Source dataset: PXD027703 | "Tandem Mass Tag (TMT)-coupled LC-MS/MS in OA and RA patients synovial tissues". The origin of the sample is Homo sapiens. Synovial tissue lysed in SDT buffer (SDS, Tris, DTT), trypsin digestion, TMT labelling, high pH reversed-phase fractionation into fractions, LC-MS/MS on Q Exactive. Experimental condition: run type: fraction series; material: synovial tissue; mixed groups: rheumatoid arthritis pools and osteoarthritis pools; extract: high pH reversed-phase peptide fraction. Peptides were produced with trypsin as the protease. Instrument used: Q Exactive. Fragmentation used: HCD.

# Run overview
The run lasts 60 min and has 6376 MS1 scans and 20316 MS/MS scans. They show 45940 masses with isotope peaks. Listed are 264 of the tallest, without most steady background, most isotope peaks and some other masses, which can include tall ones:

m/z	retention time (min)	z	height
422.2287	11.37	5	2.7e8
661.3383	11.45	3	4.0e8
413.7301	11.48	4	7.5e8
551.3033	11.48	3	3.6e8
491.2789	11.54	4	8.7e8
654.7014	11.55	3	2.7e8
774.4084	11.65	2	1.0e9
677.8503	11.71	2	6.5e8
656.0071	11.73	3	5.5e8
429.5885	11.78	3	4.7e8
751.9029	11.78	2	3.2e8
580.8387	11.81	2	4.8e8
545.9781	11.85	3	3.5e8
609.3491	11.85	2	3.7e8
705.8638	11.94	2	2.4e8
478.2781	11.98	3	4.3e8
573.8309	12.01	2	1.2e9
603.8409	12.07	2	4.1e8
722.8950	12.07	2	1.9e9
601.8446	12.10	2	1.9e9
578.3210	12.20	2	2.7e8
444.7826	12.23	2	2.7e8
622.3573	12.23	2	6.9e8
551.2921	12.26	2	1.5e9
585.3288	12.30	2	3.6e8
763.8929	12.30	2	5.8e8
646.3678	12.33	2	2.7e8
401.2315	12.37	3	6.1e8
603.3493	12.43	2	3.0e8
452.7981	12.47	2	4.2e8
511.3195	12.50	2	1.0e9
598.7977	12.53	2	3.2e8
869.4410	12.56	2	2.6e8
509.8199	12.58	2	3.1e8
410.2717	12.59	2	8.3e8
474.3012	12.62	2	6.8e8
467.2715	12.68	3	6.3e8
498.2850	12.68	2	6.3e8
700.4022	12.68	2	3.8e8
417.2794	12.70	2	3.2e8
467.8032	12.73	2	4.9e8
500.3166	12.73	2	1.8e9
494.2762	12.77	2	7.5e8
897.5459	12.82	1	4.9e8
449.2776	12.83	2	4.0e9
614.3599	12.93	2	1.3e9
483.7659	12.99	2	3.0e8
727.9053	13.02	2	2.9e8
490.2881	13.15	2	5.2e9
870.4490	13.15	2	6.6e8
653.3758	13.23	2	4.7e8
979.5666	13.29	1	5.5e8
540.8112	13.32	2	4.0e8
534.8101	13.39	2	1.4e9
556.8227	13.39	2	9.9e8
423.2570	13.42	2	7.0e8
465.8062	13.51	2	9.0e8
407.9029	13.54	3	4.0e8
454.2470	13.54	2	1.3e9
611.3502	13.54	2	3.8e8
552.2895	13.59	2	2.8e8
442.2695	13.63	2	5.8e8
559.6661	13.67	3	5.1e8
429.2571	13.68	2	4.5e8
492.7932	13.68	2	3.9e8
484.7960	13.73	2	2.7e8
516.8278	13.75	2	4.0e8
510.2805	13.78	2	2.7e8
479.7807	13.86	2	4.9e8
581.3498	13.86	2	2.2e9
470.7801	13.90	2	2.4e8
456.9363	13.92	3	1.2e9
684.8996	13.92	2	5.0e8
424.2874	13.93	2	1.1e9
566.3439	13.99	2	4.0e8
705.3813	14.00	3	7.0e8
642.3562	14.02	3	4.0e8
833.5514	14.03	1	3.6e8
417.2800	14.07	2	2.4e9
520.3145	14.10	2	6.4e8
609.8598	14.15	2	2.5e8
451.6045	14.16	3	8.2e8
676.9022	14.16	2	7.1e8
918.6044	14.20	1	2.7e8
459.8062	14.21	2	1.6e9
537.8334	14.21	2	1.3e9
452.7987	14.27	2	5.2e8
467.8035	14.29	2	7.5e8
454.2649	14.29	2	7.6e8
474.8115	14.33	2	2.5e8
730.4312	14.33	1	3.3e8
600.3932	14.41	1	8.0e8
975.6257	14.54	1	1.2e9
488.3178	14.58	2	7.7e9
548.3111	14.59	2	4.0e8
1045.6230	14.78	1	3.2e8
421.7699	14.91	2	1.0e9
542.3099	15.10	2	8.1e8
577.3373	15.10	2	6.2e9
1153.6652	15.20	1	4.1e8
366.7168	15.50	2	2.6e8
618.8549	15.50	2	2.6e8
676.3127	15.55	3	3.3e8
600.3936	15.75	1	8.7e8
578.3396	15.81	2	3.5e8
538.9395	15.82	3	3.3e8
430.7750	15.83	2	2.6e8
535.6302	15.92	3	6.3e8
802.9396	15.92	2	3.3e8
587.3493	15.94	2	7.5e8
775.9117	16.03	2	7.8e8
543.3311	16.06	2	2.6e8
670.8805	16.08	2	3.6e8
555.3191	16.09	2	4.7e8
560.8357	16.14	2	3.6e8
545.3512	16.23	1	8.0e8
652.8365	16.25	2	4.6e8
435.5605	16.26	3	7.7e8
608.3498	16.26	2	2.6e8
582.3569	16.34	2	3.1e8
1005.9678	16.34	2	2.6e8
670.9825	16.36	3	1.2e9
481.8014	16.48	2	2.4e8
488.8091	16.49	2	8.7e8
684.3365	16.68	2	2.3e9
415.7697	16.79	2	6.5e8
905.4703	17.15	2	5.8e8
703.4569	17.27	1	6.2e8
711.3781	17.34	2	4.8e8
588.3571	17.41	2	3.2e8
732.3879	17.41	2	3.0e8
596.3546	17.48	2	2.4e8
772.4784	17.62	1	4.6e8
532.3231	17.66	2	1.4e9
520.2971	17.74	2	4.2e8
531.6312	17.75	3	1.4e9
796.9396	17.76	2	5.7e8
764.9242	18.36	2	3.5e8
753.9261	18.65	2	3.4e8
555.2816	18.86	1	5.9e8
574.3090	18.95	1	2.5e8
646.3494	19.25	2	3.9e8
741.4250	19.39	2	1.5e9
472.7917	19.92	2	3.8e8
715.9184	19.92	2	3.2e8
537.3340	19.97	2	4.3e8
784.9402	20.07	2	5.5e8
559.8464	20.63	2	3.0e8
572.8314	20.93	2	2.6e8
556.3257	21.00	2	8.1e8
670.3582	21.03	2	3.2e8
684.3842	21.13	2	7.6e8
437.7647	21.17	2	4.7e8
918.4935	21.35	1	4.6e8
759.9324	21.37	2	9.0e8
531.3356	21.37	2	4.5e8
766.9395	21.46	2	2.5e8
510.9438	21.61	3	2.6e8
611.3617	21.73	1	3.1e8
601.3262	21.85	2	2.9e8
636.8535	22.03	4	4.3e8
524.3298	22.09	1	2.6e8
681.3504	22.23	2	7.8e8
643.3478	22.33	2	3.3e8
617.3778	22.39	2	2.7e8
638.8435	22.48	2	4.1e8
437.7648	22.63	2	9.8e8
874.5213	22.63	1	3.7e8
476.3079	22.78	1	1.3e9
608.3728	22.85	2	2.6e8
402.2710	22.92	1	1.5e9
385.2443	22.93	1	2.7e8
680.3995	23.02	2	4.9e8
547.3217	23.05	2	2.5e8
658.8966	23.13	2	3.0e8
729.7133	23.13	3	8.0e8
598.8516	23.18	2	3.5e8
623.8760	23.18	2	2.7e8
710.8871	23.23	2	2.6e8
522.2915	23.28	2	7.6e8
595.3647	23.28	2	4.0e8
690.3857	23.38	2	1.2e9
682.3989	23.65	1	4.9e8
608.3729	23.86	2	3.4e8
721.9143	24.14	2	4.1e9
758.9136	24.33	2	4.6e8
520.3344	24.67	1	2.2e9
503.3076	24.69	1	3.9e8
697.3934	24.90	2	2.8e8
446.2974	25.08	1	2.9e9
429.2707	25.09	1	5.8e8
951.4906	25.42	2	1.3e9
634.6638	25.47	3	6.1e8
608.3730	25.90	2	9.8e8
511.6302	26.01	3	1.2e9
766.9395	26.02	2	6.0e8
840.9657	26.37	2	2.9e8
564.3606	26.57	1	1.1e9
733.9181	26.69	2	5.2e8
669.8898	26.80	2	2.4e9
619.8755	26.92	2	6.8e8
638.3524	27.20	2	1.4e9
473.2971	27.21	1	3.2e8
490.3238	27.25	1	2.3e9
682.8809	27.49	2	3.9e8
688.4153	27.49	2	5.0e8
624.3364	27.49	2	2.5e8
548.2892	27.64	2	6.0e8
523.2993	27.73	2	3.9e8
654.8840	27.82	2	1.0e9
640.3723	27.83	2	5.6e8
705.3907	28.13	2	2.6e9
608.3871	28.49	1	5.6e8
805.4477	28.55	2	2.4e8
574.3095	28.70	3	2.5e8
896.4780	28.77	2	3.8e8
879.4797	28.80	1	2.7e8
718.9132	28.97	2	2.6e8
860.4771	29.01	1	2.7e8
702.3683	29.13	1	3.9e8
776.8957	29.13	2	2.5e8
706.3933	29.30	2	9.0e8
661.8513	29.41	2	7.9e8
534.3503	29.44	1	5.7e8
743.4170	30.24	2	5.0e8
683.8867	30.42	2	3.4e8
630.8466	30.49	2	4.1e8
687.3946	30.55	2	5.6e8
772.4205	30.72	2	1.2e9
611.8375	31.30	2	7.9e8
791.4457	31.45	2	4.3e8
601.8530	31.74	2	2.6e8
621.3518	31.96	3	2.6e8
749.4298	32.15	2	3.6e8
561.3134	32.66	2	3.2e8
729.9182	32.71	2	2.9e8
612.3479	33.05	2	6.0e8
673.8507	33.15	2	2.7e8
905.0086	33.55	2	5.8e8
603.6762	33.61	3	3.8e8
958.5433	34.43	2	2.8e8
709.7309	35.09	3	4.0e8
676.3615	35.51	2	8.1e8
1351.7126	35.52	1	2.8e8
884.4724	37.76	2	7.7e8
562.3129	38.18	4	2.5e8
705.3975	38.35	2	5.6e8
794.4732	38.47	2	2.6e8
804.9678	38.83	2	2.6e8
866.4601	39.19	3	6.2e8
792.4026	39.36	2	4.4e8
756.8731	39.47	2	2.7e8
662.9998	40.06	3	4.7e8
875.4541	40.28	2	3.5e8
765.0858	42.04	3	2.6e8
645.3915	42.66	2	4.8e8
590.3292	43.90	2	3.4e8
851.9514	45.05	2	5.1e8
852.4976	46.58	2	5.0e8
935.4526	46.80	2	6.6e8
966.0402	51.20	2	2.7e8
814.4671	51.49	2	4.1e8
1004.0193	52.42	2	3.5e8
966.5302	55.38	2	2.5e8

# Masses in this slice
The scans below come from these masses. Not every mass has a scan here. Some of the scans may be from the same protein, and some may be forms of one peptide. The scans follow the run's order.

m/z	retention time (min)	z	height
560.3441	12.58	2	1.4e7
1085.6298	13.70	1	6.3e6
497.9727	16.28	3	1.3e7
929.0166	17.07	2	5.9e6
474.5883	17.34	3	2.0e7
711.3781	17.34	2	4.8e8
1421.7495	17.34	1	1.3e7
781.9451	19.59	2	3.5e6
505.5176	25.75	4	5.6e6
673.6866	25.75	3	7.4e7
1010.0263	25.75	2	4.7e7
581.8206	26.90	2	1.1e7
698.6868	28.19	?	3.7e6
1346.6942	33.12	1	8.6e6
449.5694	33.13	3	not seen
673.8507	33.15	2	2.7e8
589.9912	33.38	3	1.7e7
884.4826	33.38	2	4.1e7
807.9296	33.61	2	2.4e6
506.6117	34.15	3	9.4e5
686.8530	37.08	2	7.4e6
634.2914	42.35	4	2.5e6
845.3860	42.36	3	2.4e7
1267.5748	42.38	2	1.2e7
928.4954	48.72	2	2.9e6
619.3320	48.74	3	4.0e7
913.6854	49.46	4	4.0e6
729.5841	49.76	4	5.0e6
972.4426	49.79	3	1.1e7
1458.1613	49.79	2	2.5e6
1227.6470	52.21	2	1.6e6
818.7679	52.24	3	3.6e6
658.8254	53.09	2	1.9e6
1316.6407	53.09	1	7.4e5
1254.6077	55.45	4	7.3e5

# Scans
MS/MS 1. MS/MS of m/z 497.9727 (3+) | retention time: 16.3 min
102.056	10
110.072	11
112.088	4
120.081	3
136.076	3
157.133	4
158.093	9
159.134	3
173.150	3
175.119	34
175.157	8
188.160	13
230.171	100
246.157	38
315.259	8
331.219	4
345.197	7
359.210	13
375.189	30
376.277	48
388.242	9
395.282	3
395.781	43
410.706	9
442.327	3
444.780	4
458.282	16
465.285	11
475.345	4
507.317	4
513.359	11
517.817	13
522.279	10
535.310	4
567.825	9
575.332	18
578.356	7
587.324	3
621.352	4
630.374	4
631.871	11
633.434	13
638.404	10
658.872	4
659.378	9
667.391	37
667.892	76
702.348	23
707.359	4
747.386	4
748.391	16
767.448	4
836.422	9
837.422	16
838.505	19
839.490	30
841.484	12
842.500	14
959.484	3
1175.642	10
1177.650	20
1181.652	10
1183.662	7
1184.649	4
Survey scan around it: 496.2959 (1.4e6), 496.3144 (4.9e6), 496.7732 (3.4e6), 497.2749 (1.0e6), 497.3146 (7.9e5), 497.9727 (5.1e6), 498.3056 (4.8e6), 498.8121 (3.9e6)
Annotation:
376.277	y1
395.781	y3++
517.817	y5++
575.332	y6++
458.282	b2
587.324	b3
702.348	b4
444.780	y4-NH3++
315.259	a1
102.056	imm(E)
230.171	cleaved tag
Best match: [TMT6plex]-LDEDGK[TMT6plex]K[TMT6plex], probability 0.95
From: Complement C4-A (C4A, P0C0L4) (or a close relative)

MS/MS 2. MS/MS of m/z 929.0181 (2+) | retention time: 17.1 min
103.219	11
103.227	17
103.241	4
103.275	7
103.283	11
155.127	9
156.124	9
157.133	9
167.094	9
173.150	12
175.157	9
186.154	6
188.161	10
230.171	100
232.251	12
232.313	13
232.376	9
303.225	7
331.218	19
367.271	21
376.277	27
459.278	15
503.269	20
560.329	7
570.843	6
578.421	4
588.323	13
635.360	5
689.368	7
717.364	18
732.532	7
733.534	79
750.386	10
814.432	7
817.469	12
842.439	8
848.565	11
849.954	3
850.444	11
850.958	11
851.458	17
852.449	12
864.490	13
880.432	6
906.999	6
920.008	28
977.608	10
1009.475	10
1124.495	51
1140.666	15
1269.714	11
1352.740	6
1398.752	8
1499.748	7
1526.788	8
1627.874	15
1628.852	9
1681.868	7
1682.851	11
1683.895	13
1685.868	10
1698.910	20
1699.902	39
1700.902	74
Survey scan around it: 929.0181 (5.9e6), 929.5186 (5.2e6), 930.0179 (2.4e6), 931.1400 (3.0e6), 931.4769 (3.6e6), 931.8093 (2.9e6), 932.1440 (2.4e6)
Annotation:
376.277	y1
733.534	y2
848.565	y3
977.608	y4
1140.666	y5
570.843	y5++
1269.714	y6
635.360	y6++
1398.752	y7
331.218	b1
459.278	b2
588.323	b3
717.364	b4
880.432	b5
1009.475	b6
1124.495	b7
303.225	a1
560.329	a3
689.368	a4
920.008	precursor-H2O++
230.171	cleaved tag
Best match: [TMT6plex]-TQEEYEDK[TMT6plex]K[TMT6plex], probability 0.99
From: Versican core protein (VCAN, P13611)

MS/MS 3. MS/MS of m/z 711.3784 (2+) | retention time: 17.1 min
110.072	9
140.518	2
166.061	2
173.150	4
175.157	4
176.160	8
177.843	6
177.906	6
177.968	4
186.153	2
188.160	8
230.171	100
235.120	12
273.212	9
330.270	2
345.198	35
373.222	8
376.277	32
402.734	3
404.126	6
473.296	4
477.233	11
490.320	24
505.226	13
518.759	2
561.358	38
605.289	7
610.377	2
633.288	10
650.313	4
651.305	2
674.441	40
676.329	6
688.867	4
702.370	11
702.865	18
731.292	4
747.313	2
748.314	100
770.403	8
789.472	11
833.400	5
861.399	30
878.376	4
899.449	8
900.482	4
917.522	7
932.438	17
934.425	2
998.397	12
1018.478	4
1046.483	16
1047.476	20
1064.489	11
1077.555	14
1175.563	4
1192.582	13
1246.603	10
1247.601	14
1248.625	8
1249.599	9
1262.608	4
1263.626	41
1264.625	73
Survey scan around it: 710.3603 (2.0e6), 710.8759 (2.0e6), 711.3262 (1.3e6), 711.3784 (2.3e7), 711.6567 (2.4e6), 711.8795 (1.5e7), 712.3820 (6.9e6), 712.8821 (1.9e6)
Annotation:
376.277	y1
490.320	y2
561.358	y3
674.441	y4
789.472	y5
917.522	y6
1077.555	y7
345.198	b1
505.226	b2
633.288	b3
748.314	b4
861.399	b5
932.438	b6
1046.483	b7
473.296	y2-NH3
731.292	b4-NH3
477.233	a2
605.289	a3
833.400	a5
702.370	precursor-H2O++
702.865	precursor-NH3++
404.126	int C[Carbamidomethyl]QD
230.171	cleaved tag
Best match: [TMT6plex]-DC[Carbamidomethyl]QDIANK[TMT6plex], probability 0.99
From: Fibrinogen gamma chain (FGG, P02679)

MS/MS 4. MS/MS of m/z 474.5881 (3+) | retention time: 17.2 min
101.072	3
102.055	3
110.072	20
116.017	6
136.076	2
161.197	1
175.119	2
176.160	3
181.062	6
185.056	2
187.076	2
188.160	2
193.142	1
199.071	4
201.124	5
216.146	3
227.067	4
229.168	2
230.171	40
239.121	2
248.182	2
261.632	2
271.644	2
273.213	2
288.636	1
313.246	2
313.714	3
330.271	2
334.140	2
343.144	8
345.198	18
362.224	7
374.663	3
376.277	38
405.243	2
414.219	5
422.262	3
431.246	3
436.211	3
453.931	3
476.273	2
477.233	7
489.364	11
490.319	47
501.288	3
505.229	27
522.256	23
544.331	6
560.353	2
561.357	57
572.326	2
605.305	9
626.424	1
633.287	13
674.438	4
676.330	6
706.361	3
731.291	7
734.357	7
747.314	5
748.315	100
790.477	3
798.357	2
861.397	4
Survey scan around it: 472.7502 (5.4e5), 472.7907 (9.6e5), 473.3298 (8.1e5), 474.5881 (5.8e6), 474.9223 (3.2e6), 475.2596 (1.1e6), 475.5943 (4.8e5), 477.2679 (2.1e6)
Same neutral mass as scan 3, at another charge and at about the same time. Shared peaks include that scan's b2, b3, b4, b5, y1, y2, y3 and y4.
Annotation:
376.277	y1
490.319	y2
561.357	y3
674.438	y4
345.198	b1
505.229	b2
633.287	b3
748.315	b4
861.397	b5
544.331	y3-NH3
731.291	b4-NH3
477.233	a2
101.072	imm(Q)
230.171	cleaved tag
Best match: [TMT6plex]-DC[Carbamidomethyl]QDIANK[TMT6plex], probability 0.99
From: Fibrinogen gamma chain (FGG, P02679)

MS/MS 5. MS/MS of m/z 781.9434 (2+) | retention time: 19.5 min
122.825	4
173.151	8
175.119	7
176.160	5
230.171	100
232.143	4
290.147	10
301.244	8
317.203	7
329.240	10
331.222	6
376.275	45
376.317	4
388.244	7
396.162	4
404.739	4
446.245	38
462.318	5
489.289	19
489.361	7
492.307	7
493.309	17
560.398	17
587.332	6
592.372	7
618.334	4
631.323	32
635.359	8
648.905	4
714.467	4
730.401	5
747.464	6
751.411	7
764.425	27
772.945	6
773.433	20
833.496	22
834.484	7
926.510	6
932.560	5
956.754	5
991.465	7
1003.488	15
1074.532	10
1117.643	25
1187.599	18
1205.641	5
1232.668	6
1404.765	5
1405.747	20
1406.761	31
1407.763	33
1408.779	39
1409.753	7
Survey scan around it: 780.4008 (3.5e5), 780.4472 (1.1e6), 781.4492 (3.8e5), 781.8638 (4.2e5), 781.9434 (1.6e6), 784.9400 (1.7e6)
Annotation:
376.275	y1
489.361	y2
560.398	y3
833.496	y6
932.560	y7
1117.643	y9
1232.668	y10
331.222	b1
446.245	b2
631.323	b4
730.401	b5
1003.488	b8
1074.532	b9
1187.599	b10
772.945	precursor-H2O++
773.433	precursor-NH3++
230.171	cleaved tag
Best match: [TMT6plex]-TDGQVSGEAIK[TMT6plex], probability 0.99
From: Versican core protein (VCAN, P13611)

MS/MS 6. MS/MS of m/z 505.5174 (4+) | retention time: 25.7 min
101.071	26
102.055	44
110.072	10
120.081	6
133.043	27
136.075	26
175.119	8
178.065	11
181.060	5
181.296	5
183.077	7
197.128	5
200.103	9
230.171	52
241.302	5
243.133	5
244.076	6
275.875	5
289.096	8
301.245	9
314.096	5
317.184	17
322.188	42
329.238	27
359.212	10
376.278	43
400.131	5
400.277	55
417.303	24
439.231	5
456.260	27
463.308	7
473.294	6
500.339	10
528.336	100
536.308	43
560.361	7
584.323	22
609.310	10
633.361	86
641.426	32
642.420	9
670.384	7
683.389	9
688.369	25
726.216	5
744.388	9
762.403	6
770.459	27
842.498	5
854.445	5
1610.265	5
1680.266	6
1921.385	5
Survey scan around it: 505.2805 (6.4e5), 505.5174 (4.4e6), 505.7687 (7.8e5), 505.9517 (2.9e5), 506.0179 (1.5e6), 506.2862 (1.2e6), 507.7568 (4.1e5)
Annotation:
376.278	y1
536.308	y2
633.361	y3
317.184	y3++
762.403	y4
329.238	b1
400.277	b2
528.336	b3
641.426	b4
770.459	b5
744.388	y4-H2O
301.245	a1
500.339	a3
200.103	int AQ
243.133	int LE
289.096	int QC[Carbamidomethyl]
101.071	imm(Q)
102.055	imm(E)
133.043	imm(C(cam))
230.171	cleaved tag
Best match: [TMT6plex]-VAQLEAQC[Carbamidomethyl]QEPC[Carbamidomethyl]K[TMT6plex], probability 0.99
From: Fibrinogen gamma chain (FGG, P02679)

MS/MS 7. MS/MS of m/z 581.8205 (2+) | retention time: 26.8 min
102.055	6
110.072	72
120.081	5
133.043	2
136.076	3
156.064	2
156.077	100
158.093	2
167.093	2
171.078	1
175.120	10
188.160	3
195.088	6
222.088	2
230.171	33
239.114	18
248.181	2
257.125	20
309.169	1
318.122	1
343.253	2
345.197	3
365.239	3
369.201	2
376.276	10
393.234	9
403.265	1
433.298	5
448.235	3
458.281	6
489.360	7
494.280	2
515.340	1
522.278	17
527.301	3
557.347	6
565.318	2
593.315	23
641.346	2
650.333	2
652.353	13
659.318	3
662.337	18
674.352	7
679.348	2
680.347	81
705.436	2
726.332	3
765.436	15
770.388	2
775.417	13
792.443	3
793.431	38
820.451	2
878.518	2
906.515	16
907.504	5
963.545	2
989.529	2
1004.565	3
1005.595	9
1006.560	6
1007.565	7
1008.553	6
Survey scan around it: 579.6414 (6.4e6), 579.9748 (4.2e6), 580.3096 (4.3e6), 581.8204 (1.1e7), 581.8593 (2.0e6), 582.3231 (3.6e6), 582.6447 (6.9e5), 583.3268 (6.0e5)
Annotation:
156.077	y1
257.125	y2
393.234	b1
522.278	b2
593.315	b3
680.347	b4
793.431	b5
906.515	b6
1007.565	b7
239.114	y2-H2O
662.337	b4-H2O
775.417	b5-H2O
365.239	a1
494.280	a2
565.318	a3
652.353	a4
765.436	a5
878.518	a6
102.055	imm(E)
110.072	imm(H)
136.076	imm(Y)
230.171	cleaved tag
Best match: [TMT6plex]-YEASILTH, probability 0.99
From: Fibrinogen gamma chain (FGG, P02679)

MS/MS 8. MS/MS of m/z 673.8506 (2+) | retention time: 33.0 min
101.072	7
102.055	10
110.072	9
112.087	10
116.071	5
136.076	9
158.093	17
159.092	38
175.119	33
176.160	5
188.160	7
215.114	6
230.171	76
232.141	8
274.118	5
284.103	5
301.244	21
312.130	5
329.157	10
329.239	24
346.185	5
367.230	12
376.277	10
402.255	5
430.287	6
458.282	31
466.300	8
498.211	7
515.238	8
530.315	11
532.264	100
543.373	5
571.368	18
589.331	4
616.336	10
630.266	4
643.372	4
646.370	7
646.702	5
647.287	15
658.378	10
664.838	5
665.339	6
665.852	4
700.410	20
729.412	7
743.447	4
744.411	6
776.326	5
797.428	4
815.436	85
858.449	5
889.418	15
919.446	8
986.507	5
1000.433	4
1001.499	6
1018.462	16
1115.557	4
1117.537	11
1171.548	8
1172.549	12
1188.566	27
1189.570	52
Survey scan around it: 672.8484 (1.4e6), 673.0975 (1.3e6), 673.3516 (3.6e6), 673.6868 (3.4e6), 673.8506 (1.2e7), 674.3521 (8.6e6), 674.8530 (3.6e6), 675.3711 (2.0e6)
Annotation:
175.119	y1
232.141	y2
346.185	y3
532.264	y4
647.287	y5
776.326	y6
889.418	y7
1018.462	y8
329.239	b1
458.282	b2
571.368	b3
700.410	b4
815.436	b5
1115.557	b7
158.093	y1-NH3
215.114	y2-NH3
329.157	y3-NH3
515.238	y4-NH3
630.266	y5-NH3
797.428	b5-H2O
301.244	a1
430.287	a2
543.373	a3
665.339	precursor-NH3++
102.055	imm(E)
112.087	imm(R-NH3)
159.092	imm(W)
230.171	cleaved tag
Best match: [TMT6plex]-VELEDWNGR, probability 0.99
From: Fibrinogen gamma chain (FGG, P02679)

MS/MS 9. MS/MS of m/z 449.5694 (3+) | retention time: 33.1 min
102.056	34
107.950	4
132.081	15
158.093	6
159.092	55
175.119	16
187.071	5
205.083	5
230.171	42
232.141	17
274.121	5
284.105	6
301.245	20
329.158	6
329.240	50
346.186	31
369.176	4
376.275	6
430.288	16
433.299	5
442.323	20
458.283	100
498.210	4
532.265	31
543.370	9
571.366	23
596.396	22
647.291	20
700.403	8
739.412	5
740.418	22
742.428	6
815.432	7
Same neutral mass as scan 8, at another charge and at about the same time. Recurring here: that scan's b3, b4, b5, y1, y2, y3, y4 and y5.
Annotation:
175.119	y1
232.141	y2
346.186	y3
532.265	y4
647.291	y5
329.240	b1
458.283	b2
571.366	b3
700.403	b4
815.432	b5
158.093	y1-NH3
329.158	y3-NH3
301.245	a1
430.288	a2
543.370	a3
102.056	imm(E)
159.092	imm(W)
230.171	cleaved tag
Best match: [TMT6plex]-VELEDWNGR, probability 0.99
From: Fibrinogen gamma chain (FGG, P02679)

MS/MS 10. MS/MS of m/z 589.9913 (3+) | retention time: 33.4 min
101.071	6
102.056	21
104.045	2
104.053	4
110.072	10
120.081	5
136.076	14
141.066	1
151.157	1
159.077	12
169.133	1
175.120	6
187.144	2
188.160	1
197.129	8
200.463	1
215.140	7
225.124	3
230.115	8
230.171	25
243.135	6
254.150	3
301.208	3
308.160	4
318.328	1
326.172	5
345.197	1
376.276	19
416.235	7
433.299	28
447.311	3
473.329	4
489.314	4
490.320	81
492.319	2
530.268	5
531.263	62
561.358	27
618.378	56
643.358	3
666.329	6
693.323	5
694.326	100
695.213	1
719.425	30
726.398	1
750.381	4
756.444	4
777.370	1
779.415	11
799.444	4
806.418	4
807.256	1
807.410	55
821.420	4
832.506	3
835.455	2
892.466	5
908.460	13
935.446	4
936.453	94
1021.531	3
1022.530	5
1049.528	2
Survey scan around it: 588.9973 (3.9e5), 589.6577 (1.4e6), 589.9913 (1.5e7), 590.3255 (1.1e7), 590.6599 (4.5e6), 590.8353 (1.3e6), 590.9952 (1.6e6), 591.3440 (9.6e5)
Annotation:
376.276	y1
433.299	y2
490.320	y3
561.358	y4
618.378	y5
719.425	y6
832.506	y7
301.208	b1
416.235	b2
531.263	b3
694.326	b4
807.410	b5
936.453	b6
1049.528	b7
666.329	a4
779.415	a5
908.460	a6
141.066	int TG-H2O
159.077	int TG
187.144	int IT-CO
197.129	int IT-H2O
215.140	int IT
225.124	int IE-H2O
230.115	int TGA
243.135	int IE
102.056	imm(E)
136.076	imm(Y)
230.171	cleaved tag
Best match: [TMT6plex]-ADDYIEITGAGGK[TMT6plex], probability 0.99
From: Deoxynucleoside triphosphate triphosphohydrolase SAMHD1 (SAMHD1, Q9Y3Z3)

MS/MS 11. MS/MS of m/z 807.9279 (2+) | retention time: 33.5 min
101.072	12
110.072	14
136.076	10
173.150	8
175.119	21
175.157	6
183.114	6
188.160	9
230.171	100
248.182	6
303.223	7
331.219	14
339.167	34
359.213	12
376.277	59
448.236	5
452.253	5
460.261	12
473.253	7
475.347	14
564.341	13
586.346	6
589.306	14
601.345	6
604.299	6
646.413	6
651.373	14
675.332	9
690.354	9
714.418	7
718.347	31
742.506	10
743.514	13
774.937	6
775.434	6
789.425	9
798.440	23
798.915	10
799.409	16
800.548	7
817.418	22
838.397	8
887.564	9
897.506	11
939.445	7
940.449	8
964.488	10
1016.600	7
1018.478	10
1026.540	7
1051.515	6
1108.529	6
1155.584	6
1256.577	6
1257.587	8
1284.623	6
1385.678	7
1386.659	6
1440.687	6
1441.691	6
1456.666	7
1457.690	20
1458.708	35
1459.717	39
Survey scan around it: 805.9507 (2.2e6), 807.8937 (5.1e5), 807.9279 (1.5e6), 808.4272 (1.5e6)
Annotation:
376.277	y1
564.341	y3
651.373	y4
798.440	y5
897.506	y6
1026.540	y7
1155.584	y8
1284.623	y9
331.219	b1
460.261	b2
589.306	b3
718.347	b4
817.418	b5
964.488	b6
1051.515	b7
1108.529	b8
303.223	a1
690.354	a4
789.425	a5
798.915	precursor-H2O++
799.409	precursor-NH3++
230.171	cleaved tag
Best match: [TMT6plex]-TEEEVFSGMK[TMT6plex], probability 0.99
From: Versican core protein (VCAN, P13611)

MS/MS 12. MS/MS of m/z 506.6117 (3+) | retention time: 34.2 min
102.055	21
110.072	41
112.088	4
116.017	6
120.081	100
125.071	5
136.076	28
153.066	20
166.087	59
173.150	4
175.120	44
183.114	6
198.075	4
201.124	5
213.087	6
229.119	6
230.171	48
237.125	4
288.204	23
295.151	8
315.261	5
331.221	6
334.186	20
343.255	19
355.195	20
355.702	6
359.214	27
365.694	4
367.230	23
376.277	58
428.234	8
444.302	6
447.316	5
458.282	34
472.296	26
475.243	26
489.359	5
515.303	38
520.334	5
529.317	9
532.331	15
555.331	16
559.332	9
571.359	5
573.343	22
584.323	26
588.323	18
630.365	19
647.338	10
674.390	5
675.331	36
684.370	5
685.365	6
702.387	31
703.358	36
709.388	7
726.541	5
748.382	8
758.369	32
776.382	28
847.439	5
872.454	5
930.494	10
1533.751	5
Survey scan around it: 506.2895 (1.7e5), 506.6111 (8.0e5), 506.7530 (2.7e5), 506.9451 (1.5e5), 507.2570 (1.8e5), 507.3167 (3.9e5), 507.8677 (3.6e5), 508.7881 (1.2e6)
Annotation:
175.120	y1
475.243	y3
588.323	y4
703.358	y5
359.214	b1
472.296	b2
573.343	b3
702.387	b4
930.494	b6
295.151	y2-NH3
555.331	b3-H2O
684.370	b4-H2O
331.221	a1
444.302	a2
674.390	a4
102.055	imm(E)
110.072	imm(H)
112.088	imm(R-NH3)
136.076	imm(Y)
230.171	cleaved tag
Best match: [TMT6plex]-ELTELDIYHR, probability 0.98
From: Autophagy-related protein 9A (ATG9A, Q7Z3C6)

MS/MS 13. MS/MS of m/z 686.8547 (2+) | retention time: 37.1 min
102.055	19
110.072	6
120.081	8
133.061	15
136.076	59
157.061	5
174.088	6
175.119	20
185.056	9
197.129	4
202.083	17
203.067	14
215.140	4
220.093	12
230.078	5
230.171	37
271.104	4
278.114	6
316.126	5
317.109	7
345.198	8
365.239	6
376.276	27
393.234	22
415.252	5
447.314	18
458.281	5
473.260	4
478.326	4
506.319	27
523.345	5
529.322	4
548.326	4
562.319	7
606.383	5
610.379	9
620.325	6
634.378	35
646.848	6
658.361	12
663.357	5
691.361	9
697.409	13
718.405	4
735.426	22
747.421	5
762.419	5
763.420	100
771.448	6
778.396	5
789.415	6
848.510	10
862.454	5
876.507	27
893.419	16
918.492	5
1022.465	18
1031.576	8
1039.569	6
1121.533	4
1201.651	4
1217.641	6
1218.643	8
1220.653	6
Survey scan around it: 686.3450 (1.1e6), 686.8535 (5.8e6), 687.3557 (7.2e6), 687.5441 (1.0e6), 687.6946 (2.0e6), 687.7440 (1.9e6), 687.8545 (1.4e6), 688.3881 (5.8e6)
Annotation:
133.061	y1
220.093	y2
393.234	b1
506.319	b2
634.378	b3
763.420	b4
876.507	b5
1039.569	b6
202.083	y2-H2O
203.067	y2-NH3
316.126	y3-H2O
317.109	y3-NH3
365.239	a1
478.326	a2
606.383	a3
735.426	a4
848.510	a5
278.114	int YN
102.055	imm(E)
136.076	imm(Y)
230.171	cleaved tag
Best match: [TMT6plex]-YLQEIYNSN, probability 0.99
From: Fibrinogen gamma chain (FGG, P02679)

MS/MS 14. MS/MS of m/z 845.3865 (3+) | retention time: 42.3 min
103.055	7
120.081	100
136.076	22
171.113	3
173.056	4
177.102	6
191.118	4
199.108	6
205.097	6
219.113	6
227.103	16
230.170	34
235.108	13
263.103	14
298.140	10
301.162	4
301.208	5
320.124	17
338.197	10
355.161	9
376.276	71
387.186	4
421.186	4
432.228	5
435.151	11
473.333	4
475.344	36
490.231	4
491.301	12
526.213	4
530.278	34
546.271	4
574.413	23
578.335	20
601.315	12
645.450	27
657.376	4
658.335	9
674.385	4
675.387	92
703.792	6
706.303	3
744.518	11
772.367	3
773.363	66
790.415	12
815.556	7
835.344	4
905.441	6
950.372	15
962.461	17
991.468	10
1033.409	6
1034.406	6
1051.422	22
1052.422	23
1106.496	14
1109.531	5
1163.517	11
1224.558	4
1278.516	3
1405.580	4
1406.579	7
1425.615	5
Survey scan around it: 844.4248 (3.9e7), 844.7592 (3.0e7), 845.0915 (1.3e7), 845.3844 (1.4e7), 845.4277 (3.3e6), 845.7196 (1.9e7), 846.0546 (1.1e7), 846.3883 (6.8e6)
Annotation:
376.276	y1
491.301	y2
578.335	y3
675.387	y4
338.197	y4++
790.415	y5
905.441	y6
962.461	y7
1109.531	y8
1224.558	y9
301.208	b1
530.278	b4
601.315	b5
658.335	b6
773.363	b7
991.468	b9
1106.496	b10
1163.517	b11
1425.615	b13
657.376	y4-H2O
173.056	int GD
177.102	int GF-CO
191.118	int AF-CO
205.097	int GF
219.113	int AF
235.108	int FD-CO
263.103	int FD
320.124	int FDG
435.151	int DGFD
120.081	imm(F)
230.170	cleaved tag
Best match: [TMT6plex]-AGGDAGDAFDGFDFGDDPSDK[TMT6plex], probability 0.99
From: Fibrinogen gamma chain (FGG, P02679)

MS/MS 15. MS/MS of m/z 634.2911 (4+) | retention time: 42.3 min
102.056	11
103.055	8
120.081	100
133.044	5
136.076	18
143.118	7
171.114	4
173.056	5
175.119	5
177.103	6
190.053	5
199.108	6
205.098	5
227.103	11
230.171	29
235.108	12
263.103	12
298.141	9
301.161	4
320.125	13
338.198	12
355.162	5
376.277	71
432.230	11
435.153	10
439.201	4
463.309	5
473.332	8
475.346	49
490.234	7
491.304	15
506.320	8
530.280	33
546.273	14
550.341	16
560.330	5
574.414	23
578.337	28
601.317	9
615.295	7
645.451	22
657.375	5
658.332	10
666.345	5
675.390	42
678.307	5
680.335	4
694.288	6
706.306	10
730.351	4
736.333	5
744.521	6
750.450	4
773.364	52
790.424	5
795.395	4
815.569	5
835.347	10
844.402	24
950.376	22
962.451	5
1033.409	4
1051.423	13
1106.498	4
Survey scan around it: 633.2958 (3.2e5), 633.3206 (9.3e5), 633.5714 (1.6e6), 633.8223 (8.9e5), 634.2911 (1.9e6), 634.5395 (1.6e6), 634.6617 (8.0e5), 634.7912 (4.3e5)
The same neutral mass as scan 14, at another charge and at about the same time. Shared peaks include that scan's b7, b10, y1, y2, y3, y4, y4++ and y5.
Annotation:
376.277	y1
491.304	y2
578.337	y3
675.390	y4
338.198	y4++
790.424	y5
530.280	b4
601.317	b5
658.332	b6
773.364	b7
844.402	b8
1106.498	b10
560.330	y3-H2O
657.375	y4-H2O
173.056	int GD
177.103	int GF-CO
205.098	int GF
235.108	int FD-CO
263.103	int FD
320.125	int FDG
435.153	int DGFD
120.081	imm(F)
230.171	cleaved tag
Best match: [TMT6plex]-AGGDAGDAFDGFDFGDDPSDK[TMT6plex], probability 0.99
From: Fibrinogen gamma chain (FGG, P02679)

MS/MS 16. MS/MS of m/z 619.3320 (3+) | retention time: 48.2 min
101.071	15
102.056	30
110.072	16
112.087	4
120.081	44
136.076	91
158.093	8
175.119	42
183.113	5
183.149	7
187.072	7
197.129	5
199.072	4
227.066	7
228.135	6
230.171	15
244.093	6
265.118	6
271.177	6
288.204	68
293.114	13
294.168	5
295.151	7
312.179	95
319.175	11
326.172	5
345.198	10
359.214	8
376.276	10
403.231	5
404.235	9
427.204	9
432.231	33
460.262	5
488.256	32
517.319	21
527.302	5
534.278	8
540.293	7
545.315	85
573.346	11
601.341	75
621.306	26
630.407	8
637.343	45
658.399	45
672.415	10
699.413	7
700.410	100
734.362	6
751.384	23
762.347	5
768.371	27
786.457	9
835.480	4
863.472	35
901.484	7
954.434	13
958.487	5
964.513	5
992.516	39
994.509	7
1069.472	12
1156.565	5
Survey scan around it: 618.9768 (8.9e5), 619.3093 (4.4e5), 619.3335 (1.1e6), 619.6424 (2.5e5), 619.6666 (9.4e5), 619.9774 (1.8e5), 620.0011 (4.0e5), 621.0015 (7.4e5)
Annotation:
175.119	y1
312.179	y2
427.204	y3
540.293	y4
637.343	y5
319.175	y5++
751.384	y6
359.214	b1
488.256	b2
601.341	b3
700.410	b4
863.472	b5
992.516	b6
158.093	y1-NH3
294.168	y2-H2O
295.151	y2-NH3
734.362	y6-NH3
460.262	a2
573.346	a3
672.415	a4
835.480	a5
228.135	int LN
265.118	int YE-CO
293.114	int YE
326.172	int PLD
102.056	imm(E)
110.072	imm(H)
112.087	imm(R-NH3)
136.076	imm(Y)
230.171	cleaved tag
Best match: [TMT6plex]-EELVYELNPLDHR, probability 0.99
From: Complement C4-A (C4A, P0C0L4) (or a close relative)
Likely co-fragmented peptide: [TMT6plex]-DSLLQDGEFSMDLR/3 at m/z 618.98, with y2 288.204, y3 403.231, b2 432.231, b3 545.315, y5 621.306, b4 658.399, y6 768.371, b5 786.457, b6 901.484, y8 954.434, y9 1069.472

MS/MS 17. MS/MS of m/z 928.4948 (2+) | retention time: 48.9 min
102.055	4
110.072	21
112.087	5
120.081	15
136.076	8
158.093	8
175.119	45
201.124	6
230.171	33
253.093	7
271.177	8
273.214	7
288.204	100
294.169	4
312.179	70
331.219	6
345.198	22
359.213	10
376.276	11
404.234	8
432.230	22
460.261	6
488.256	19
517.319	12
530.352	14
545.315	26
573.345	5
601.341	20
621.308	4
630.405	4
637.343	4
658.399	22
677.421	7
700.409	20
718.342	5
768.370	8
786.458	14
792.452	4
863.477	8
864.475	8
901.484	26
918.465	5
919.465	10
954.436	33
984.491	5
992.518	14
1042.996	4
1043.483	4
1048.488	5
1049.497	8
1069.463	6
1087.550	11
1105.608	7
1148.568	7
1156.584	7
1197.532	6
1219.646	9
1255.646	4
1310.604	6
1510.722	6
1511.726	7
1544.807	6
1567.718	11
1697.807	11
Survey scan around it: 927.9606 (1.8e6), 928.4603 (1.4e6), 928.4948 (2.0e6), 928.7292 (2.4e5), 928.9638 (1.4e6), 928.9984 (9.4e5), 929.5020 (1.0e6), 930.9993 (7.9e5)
The same neutral mass as scan 16, in a different charge state. Shared peaks include that scan's b2, b3, b4, b5, b6, y1, y2 and y5.
Annotation:
175.119	y1
312.179	y2
637.343	y5
864.475	y7
1156.584	y9
1255.646	y10
359.213	b1
488.256	b2
601.341	b3
700.409	b4
863.477	b5
992.518	b6
1105.608	b7
1219.646	b8
1544.807	b11
158.093	y1-NH3
294.169	y2-H2O
331.219	a1
460.261	a2
573.345	a3
102.055	imm(E)
110.072	imm(H)
112.087	imm(R-NH3)
136.076	imm(Y)
230.171	cleaved tag
Best match: [TMT6plex]-EELVYELNPLDHR, probability 0.99
From: Complement C4-A (C4A, P0C0L4) (or a close relative)
Likely co-fragmented peptide: [TMT6plex]-DSLLQDGEFSMDLR/2 at m/z 927.96, with y2 288.204, b2 432.230, b3 545.315, y5 621.308, b4 658.399, y6 768.370, b5 786.458, b6 901.484, y8 954.436, y9 1069.463, b8 1087.550, y10 1197.532, y11 1310.604, y13 1510.722, b12 1567.718

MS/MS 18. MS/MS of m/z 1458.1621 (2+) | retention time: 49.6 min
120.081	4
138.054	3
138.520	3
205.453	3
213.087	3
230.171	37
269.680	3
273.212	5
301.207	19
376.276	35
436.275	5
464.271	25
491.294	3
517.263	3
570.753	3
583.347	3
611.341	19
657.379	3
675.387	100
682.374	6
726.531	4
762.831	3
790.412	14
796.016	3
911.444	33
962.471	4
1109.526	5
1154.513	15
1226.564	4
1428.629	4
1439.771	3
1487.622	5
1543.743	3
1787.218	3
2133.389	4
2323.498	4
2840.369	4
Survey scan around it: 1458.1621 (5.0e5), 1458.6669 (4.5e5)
Compared with scan 14, the neutral mass is about 381.17 Da heavier. Recurring here: that scan's b1, y1, y2, y4, y5, y7 and y8. Shifted by that mass: that scan's b4 to 911.444 (b7 here), b7 to 1154.513 (b10 here).
Annotation:
376.276	y1
491.294	y2
675.387	y4
790.412	y5
962.471	y7
1109.526	y8
1428.629	y11
301.207	b1
464.271	b2
611.341	b3
682.374	b4
911.444	b7
1154.513	b10
657.379	y4-H2O
273.212	a1
436.275	a2
583.347	a3
213.087	int DP
120.081	imm(F)
230.171	cleaved tag
Best match: [TMT6plex]-AYFAGGDAGDAFDGFDFGDDPSDK[TMT6plex], probability 0.99
From: Fibrinogen gamma chain (FGG, P02679)

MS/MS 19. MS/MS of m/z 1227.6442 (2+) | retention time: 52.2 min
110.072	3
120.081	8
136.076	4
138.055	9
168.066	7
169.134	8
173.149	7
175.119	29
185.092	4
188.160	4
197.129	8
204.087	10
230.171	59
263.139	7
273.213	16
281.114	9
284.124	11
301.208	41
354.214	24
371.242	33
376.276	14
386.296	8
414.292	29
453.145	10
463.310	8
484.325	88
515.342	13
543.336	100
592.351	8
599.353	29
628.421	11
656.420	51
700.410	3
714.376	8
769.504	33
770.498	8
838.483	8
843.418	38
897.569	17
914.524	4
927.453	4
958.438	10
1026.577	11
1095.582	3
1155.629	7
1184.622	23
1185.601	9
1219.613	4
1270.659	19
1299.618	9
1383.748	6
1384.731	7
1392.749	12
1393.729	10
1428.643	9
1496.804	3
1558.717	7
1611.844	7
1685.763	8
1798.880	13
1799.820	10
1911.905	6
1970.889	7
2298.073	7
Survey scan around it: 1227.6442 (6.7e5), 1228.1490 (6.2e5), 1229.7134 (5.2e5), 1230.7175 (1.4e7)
Annotation:
175.119	y1
371.242	y3
484.325	y4
599.353	y5
714.376	y6
843.418	y7
958.438	y8
1184.622	y10
1299.618	y11
1685.763	y14
1798.880	y15
301.208	b1
414.292	b2
543.336	b3
656.420	b4
769.504	b5
897.569	b6
1155.629	b8
1270.659	b9
1383.748	b10
1611.844	b12
354.214	y3-NH3
273.213	a1
386.296	a2
515.342	a3
628.421	a4
169.134	int PV-CO
197.129	int PV
230.171	cleaved tag
Best match: [TMT6plex]-ALEILQEEDLIDEDDIPVR, probability 0.99
From: Complement C4-A (C4A, P0C0L4) (or a close relative)

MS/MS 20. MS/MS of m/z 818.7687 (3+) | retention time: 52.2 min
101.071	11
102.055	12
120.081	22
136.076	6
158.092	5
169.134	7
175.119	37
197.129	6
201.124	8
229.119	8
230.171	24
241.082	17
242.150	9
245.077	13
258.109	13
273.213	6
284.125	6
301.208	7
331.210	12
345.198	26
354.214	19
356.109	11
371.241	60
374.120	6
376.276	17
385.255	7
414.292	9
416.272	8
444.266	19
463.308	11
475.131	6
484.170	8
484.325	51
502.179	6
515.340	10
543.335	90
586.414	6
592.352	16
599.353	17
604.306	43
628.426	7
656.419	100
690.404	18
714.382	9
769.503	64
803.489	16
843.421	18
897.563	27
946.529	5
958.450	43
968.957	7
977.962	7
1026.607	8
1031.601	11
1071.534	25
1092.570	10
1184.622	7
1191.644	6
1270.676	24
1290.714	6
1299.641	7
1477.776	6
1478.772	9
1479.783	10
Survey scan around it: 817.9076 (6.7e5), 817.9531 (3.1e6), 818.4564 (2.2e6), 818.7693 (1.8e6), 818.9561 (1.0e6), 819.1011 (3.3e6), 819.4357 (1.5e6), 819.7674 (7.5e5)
Same neutral mass as scan 19, in a different charge state and at about the same time. Recurring here: that scan's y3, y4, y5, y6, y7, y8, y10 and y11.
Annotation:
175.119	y1
371.241	y3
484.325	y4
599.353	y5
714.382	y6
843.421	y7
958.450	y8
1071.534	y9
1184.622	y10
1299.641	y11
301.208	b1
414.292	b2
543.335	b3
656.419	b4
769.503	b5
897.563	b6
1026.607	b7
1270.676	b9
158.092	y1-NH3
354.214	y3-NH3
273.213	a1
515.340	a3
628.426	a4
169.134	int PV-CO
197.129	int PV
201.124	int DL-CO
229.119	int DL
242.150	int LQ
245.077	int ED
258.109	int QE
356.109	int EED-H2O
374.120	int EED
475.131	int DEDD
502.179	int QEED
101.071	imm(Q)
102.055	imm(E)
230.171	cleaved tag
Best match: [TMT6plex]-ALEILQEEDLIDEDDIPVR, probability 0.99
From: Complement C4-A (C4A, P0C0L4) (or a close relative)
Likely co-fragmented peptide: [TMT6plex]-DVVFLLDGSEGVR/2 at m/z 817.95, with y3 331.210, b2 444.266, y6 604.306, b4 690.404, b5 803.489, b7 1031.601, y10 1092.570, y11 1191.644, y12 1290.714

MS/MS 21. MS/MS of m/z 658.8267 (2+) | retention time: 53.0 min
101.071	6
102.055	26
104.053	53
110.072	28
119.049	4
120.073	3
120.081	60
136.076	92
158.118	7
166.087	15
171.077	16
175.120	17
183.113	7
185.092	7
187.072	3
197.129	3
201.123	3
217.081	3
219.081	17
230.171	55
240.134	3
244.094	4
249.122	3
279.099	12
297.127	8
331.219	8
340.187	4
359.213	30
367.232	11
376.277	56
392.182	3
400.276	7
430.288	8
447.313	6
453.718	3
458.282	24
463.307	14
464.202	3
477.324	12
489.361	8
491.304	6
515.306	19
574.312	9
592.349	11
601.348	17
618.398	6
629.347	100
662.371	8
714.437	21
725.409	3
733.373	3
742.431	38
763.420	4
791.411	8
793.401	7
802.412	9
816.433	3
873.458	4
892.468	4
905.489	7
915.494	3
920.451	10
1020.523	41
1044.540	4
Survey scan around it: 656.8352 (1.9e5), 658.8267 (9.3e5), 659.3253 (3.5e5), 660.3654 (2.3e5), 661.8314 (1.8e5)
Annotation:
166.087	y1
297.127	y2
359.213	b1
458.282	b2
515.306	b3
629.347	b4
742.431	b5
905.489	b6
1020.523	b7
725.409	b5-NH3
331.219	a1
430.288	a2
601.348	a4
714.437	a5
279.099	int YD
392.182	int LYD
102.055	imm(E)
104.053	imm(M)
120.081	imm(F)
136.076	imm(Y)
230.171	cleaved tag
Best match: [TMT6plex]-EVGNLYDMF, probability 0.99
From: Deoxynucleoside triphosphate triphosphohydrolase SAMHD1 (SAMHD1, Q9Y3Z3)

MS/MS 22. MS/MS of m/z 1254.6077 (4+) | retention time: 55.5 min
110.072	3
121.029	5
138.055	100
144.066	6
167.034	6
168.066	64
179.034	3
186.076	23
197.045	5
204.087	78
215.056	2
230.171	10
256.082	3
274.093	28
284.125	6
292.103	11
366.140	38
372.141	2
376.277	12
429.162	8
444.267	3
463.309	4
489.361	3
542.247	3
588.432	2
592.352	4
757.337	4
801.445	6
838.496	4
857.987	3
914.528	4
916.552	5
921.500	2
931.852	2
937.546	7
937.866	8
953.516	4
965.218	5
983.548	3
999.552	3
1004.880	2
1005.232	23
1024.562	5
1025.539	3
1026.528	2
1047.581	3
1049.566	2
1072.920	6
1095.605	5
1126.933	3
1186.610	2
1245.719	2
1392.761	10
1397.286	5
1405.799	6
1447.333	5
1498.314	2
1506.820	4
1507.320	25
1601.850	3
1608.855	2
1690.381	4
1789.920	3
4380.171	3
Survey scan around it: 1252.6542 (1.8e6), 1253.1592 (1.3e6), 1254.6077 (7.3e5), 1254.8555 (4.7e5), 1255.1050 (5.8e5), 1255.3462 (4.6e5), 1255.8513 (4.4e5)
Annotation:
376.277	y1
983.548	y6
444.267	b2
916.552	b4
801.445	b10++
857.987	b11++
914.528	b12++
138.055	ox HexNAc fragment
144.066	ox HexNAc fragment
168.066	ox HexNAc-2H2O
186.076	ox HexNAc-H2O
204.087	ox HexNAc
274.093	ox NeuAc-H2O
292.103	ox NeuAc
366.140	ox HexHexNAc
1005.232	Y1+++
1072.920	Y2+++
1126.933	Y3+++
1405.799	Y0++
110.072	imm(H)
230.171	cleaved tag
Best match: [TMT6plex]-VDK[TMT6plex]DLQSLEDILHQVENK[TMT6plex] with an N-glycan of about 2205 Da, composition not settled, probability 0.90
From: Fibrinogen gamma chain (FGG, P02679)

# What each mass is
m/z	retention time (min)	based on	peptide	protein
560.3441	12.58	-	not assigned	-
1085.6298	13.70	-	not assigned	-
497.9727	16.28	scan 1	[TMT6plex]-LDEDGK[TMT6plex]K[TMT6plex]	C4A (or a close relative)
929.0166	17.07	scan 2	[TMT6plex]-TQEEYEDK[TMT6plex]K[TMT6plex]	VCAN
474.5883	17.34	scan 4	[TMT6plex]-DC[Carbamidomethyl]QDIANK[TMT6plex]	FGG
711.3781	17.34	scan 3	[TMT6plex]-DC[Carbamidomethyl]QDIANK[TMT6plex]	FGG
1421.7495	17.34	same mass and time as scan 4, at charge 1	[TMT6plex]-DC[Carbamidomethyl]QDIANK[TMT6plex]	FGG
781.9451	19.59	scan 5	[TMT6plex]-TDGQVSGEAIK[TMT6plex]	VCAN
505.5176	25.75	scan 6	[TMT6plex]-VAQLEAQC[Carbamidomethyl]QEPC[Carbamidomethyl]K[TMT6plex]	FGG
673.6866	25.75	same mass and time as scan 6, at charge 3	[TMT6plex]-VAQLEAQC[Carbamidomethyl]QEPC[Carbamidomethyl]K[TMT6plex]	FGG
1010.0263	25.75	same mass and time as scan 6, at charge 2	[TMT6plex]-VAQLEAQC[Carbamidomethyl]QEPC[Carbamidomethyl]K[TMT6plex]	FGG
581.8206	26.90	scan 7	[TMT6plex]-YEASILTH	FGG
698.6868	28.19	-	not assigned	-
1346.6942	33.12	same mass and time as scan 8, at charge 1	[TMT6plex]-VELEDWNGR	FGG
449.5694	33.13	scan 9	[TMT6plex]-VELEDWNGR	FGG
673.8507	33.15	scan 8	[TMT6plex]-VELEDWNGR	FGG
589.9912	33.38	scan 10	[TMT6plex]-ADDYIEITGAGGK[TMT6plex]	SAMHD1
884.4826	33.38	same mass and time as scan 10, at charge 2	[TMT6plex]-ADDYIEITGAGGK[TMT6plex]	SAMHD1
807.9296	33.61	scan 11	[TMT6plex]-TEEEVFSGMK[TMT6plex]	VCAN
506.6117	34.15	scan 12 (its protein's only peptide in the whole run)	[TMT6plex]-ELTELDIYHR	ATG9A (rests on one peptide)
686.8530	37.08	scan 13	[TMT6plex]-YLQEIYNSN	FGG
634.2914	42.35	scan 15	[TMT6plex]-AGGDAGDAFDGFDFGDDPSDK[TMT6plex]	FGG
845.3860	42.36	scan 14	[TMT6plex]-AGGDAGDAFDGFDFGDDPSDK[TMT6plex]	FGG
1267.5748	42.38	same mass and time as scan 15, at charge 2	[TMT6plex]-AGGDAGDAFDGFDFGDDPSDK[TMT6plex]	FGG
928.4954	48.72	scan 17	[TMT6plex]-EELVYELNPLDHR	C4A (or a close relative)
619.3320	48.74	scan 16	[TMT6plex]-EELVYELNPLDHR	C4A (or a close relative)
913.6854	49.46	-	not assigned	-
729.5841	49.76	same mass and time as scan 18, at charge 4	[TMT6plex]-AYFAGGDAGDAFDGFDFGDDPSDK[TMT6plex]	FGG
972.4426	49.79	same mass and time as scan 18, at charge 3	[TMT6plex]-AYFAGGDAGDAFDGFDFGDDPSDK[TMT6plex]	FGG
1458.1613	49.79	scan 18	[TMT6plex]-AYFAGGDAGDAFDGFDFGDDPSDK[TMT6plex]	FGG
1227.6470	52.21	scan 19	[TMT6plex]-ALEILQEEDLIDEDDIPVR	C4A (or a close relative)
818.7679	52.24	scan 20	[TMT6plex]-ALEILQEEDLIDEDDIPVR	C4A (or a close relative)
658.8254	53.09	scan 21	[TMT6plex]-EVGNLYDMF	SAMHD1
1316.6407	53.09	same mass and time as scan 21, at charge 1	[TMT6plex]-EVGNLYDMF	SAMHD1
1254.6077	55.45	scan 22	[TMT6plex]-VDK[TMT6plex]DLQSLEDILHQVENK[TMT6plex] carrying about 2205 Da of N-glycan of unsettled composition	FGG

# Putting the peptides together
- Scans 1, 16, 17, 19 and 20: 3 peptides of Complement C4-A (C4A, P0C0L4). These scans cover residues 287-293, 757-775 and 942-954 of its 1744 residues. Each could also come from a close relative.
- Scans 2, 5 and 11: 3 peptides of Versican core protein (VCAN, P13611). These scans cover residues 716-725, 2747-2755 and 2936-2946 of its 3396 residues.
- Scans 3, 4, 6, 7, 8, 9, 13, 14, 15, 18 and 22: 8 peptides of Fibrinogen gamma chain (FGG, P02679). These scans cover residues 62-79, 122-129, 135-143, 154-166, 178-185, 274-282 and 305-328 of its 453 residues.
- Scans 10 and 21: 2 peptides of Deoxynucleoside triphosphate triphosphohydrolase SAMHD1 (SAMHD1, Q9Y3Z3). These scans cover residues 355-363 and 393-405 of its 626 residues.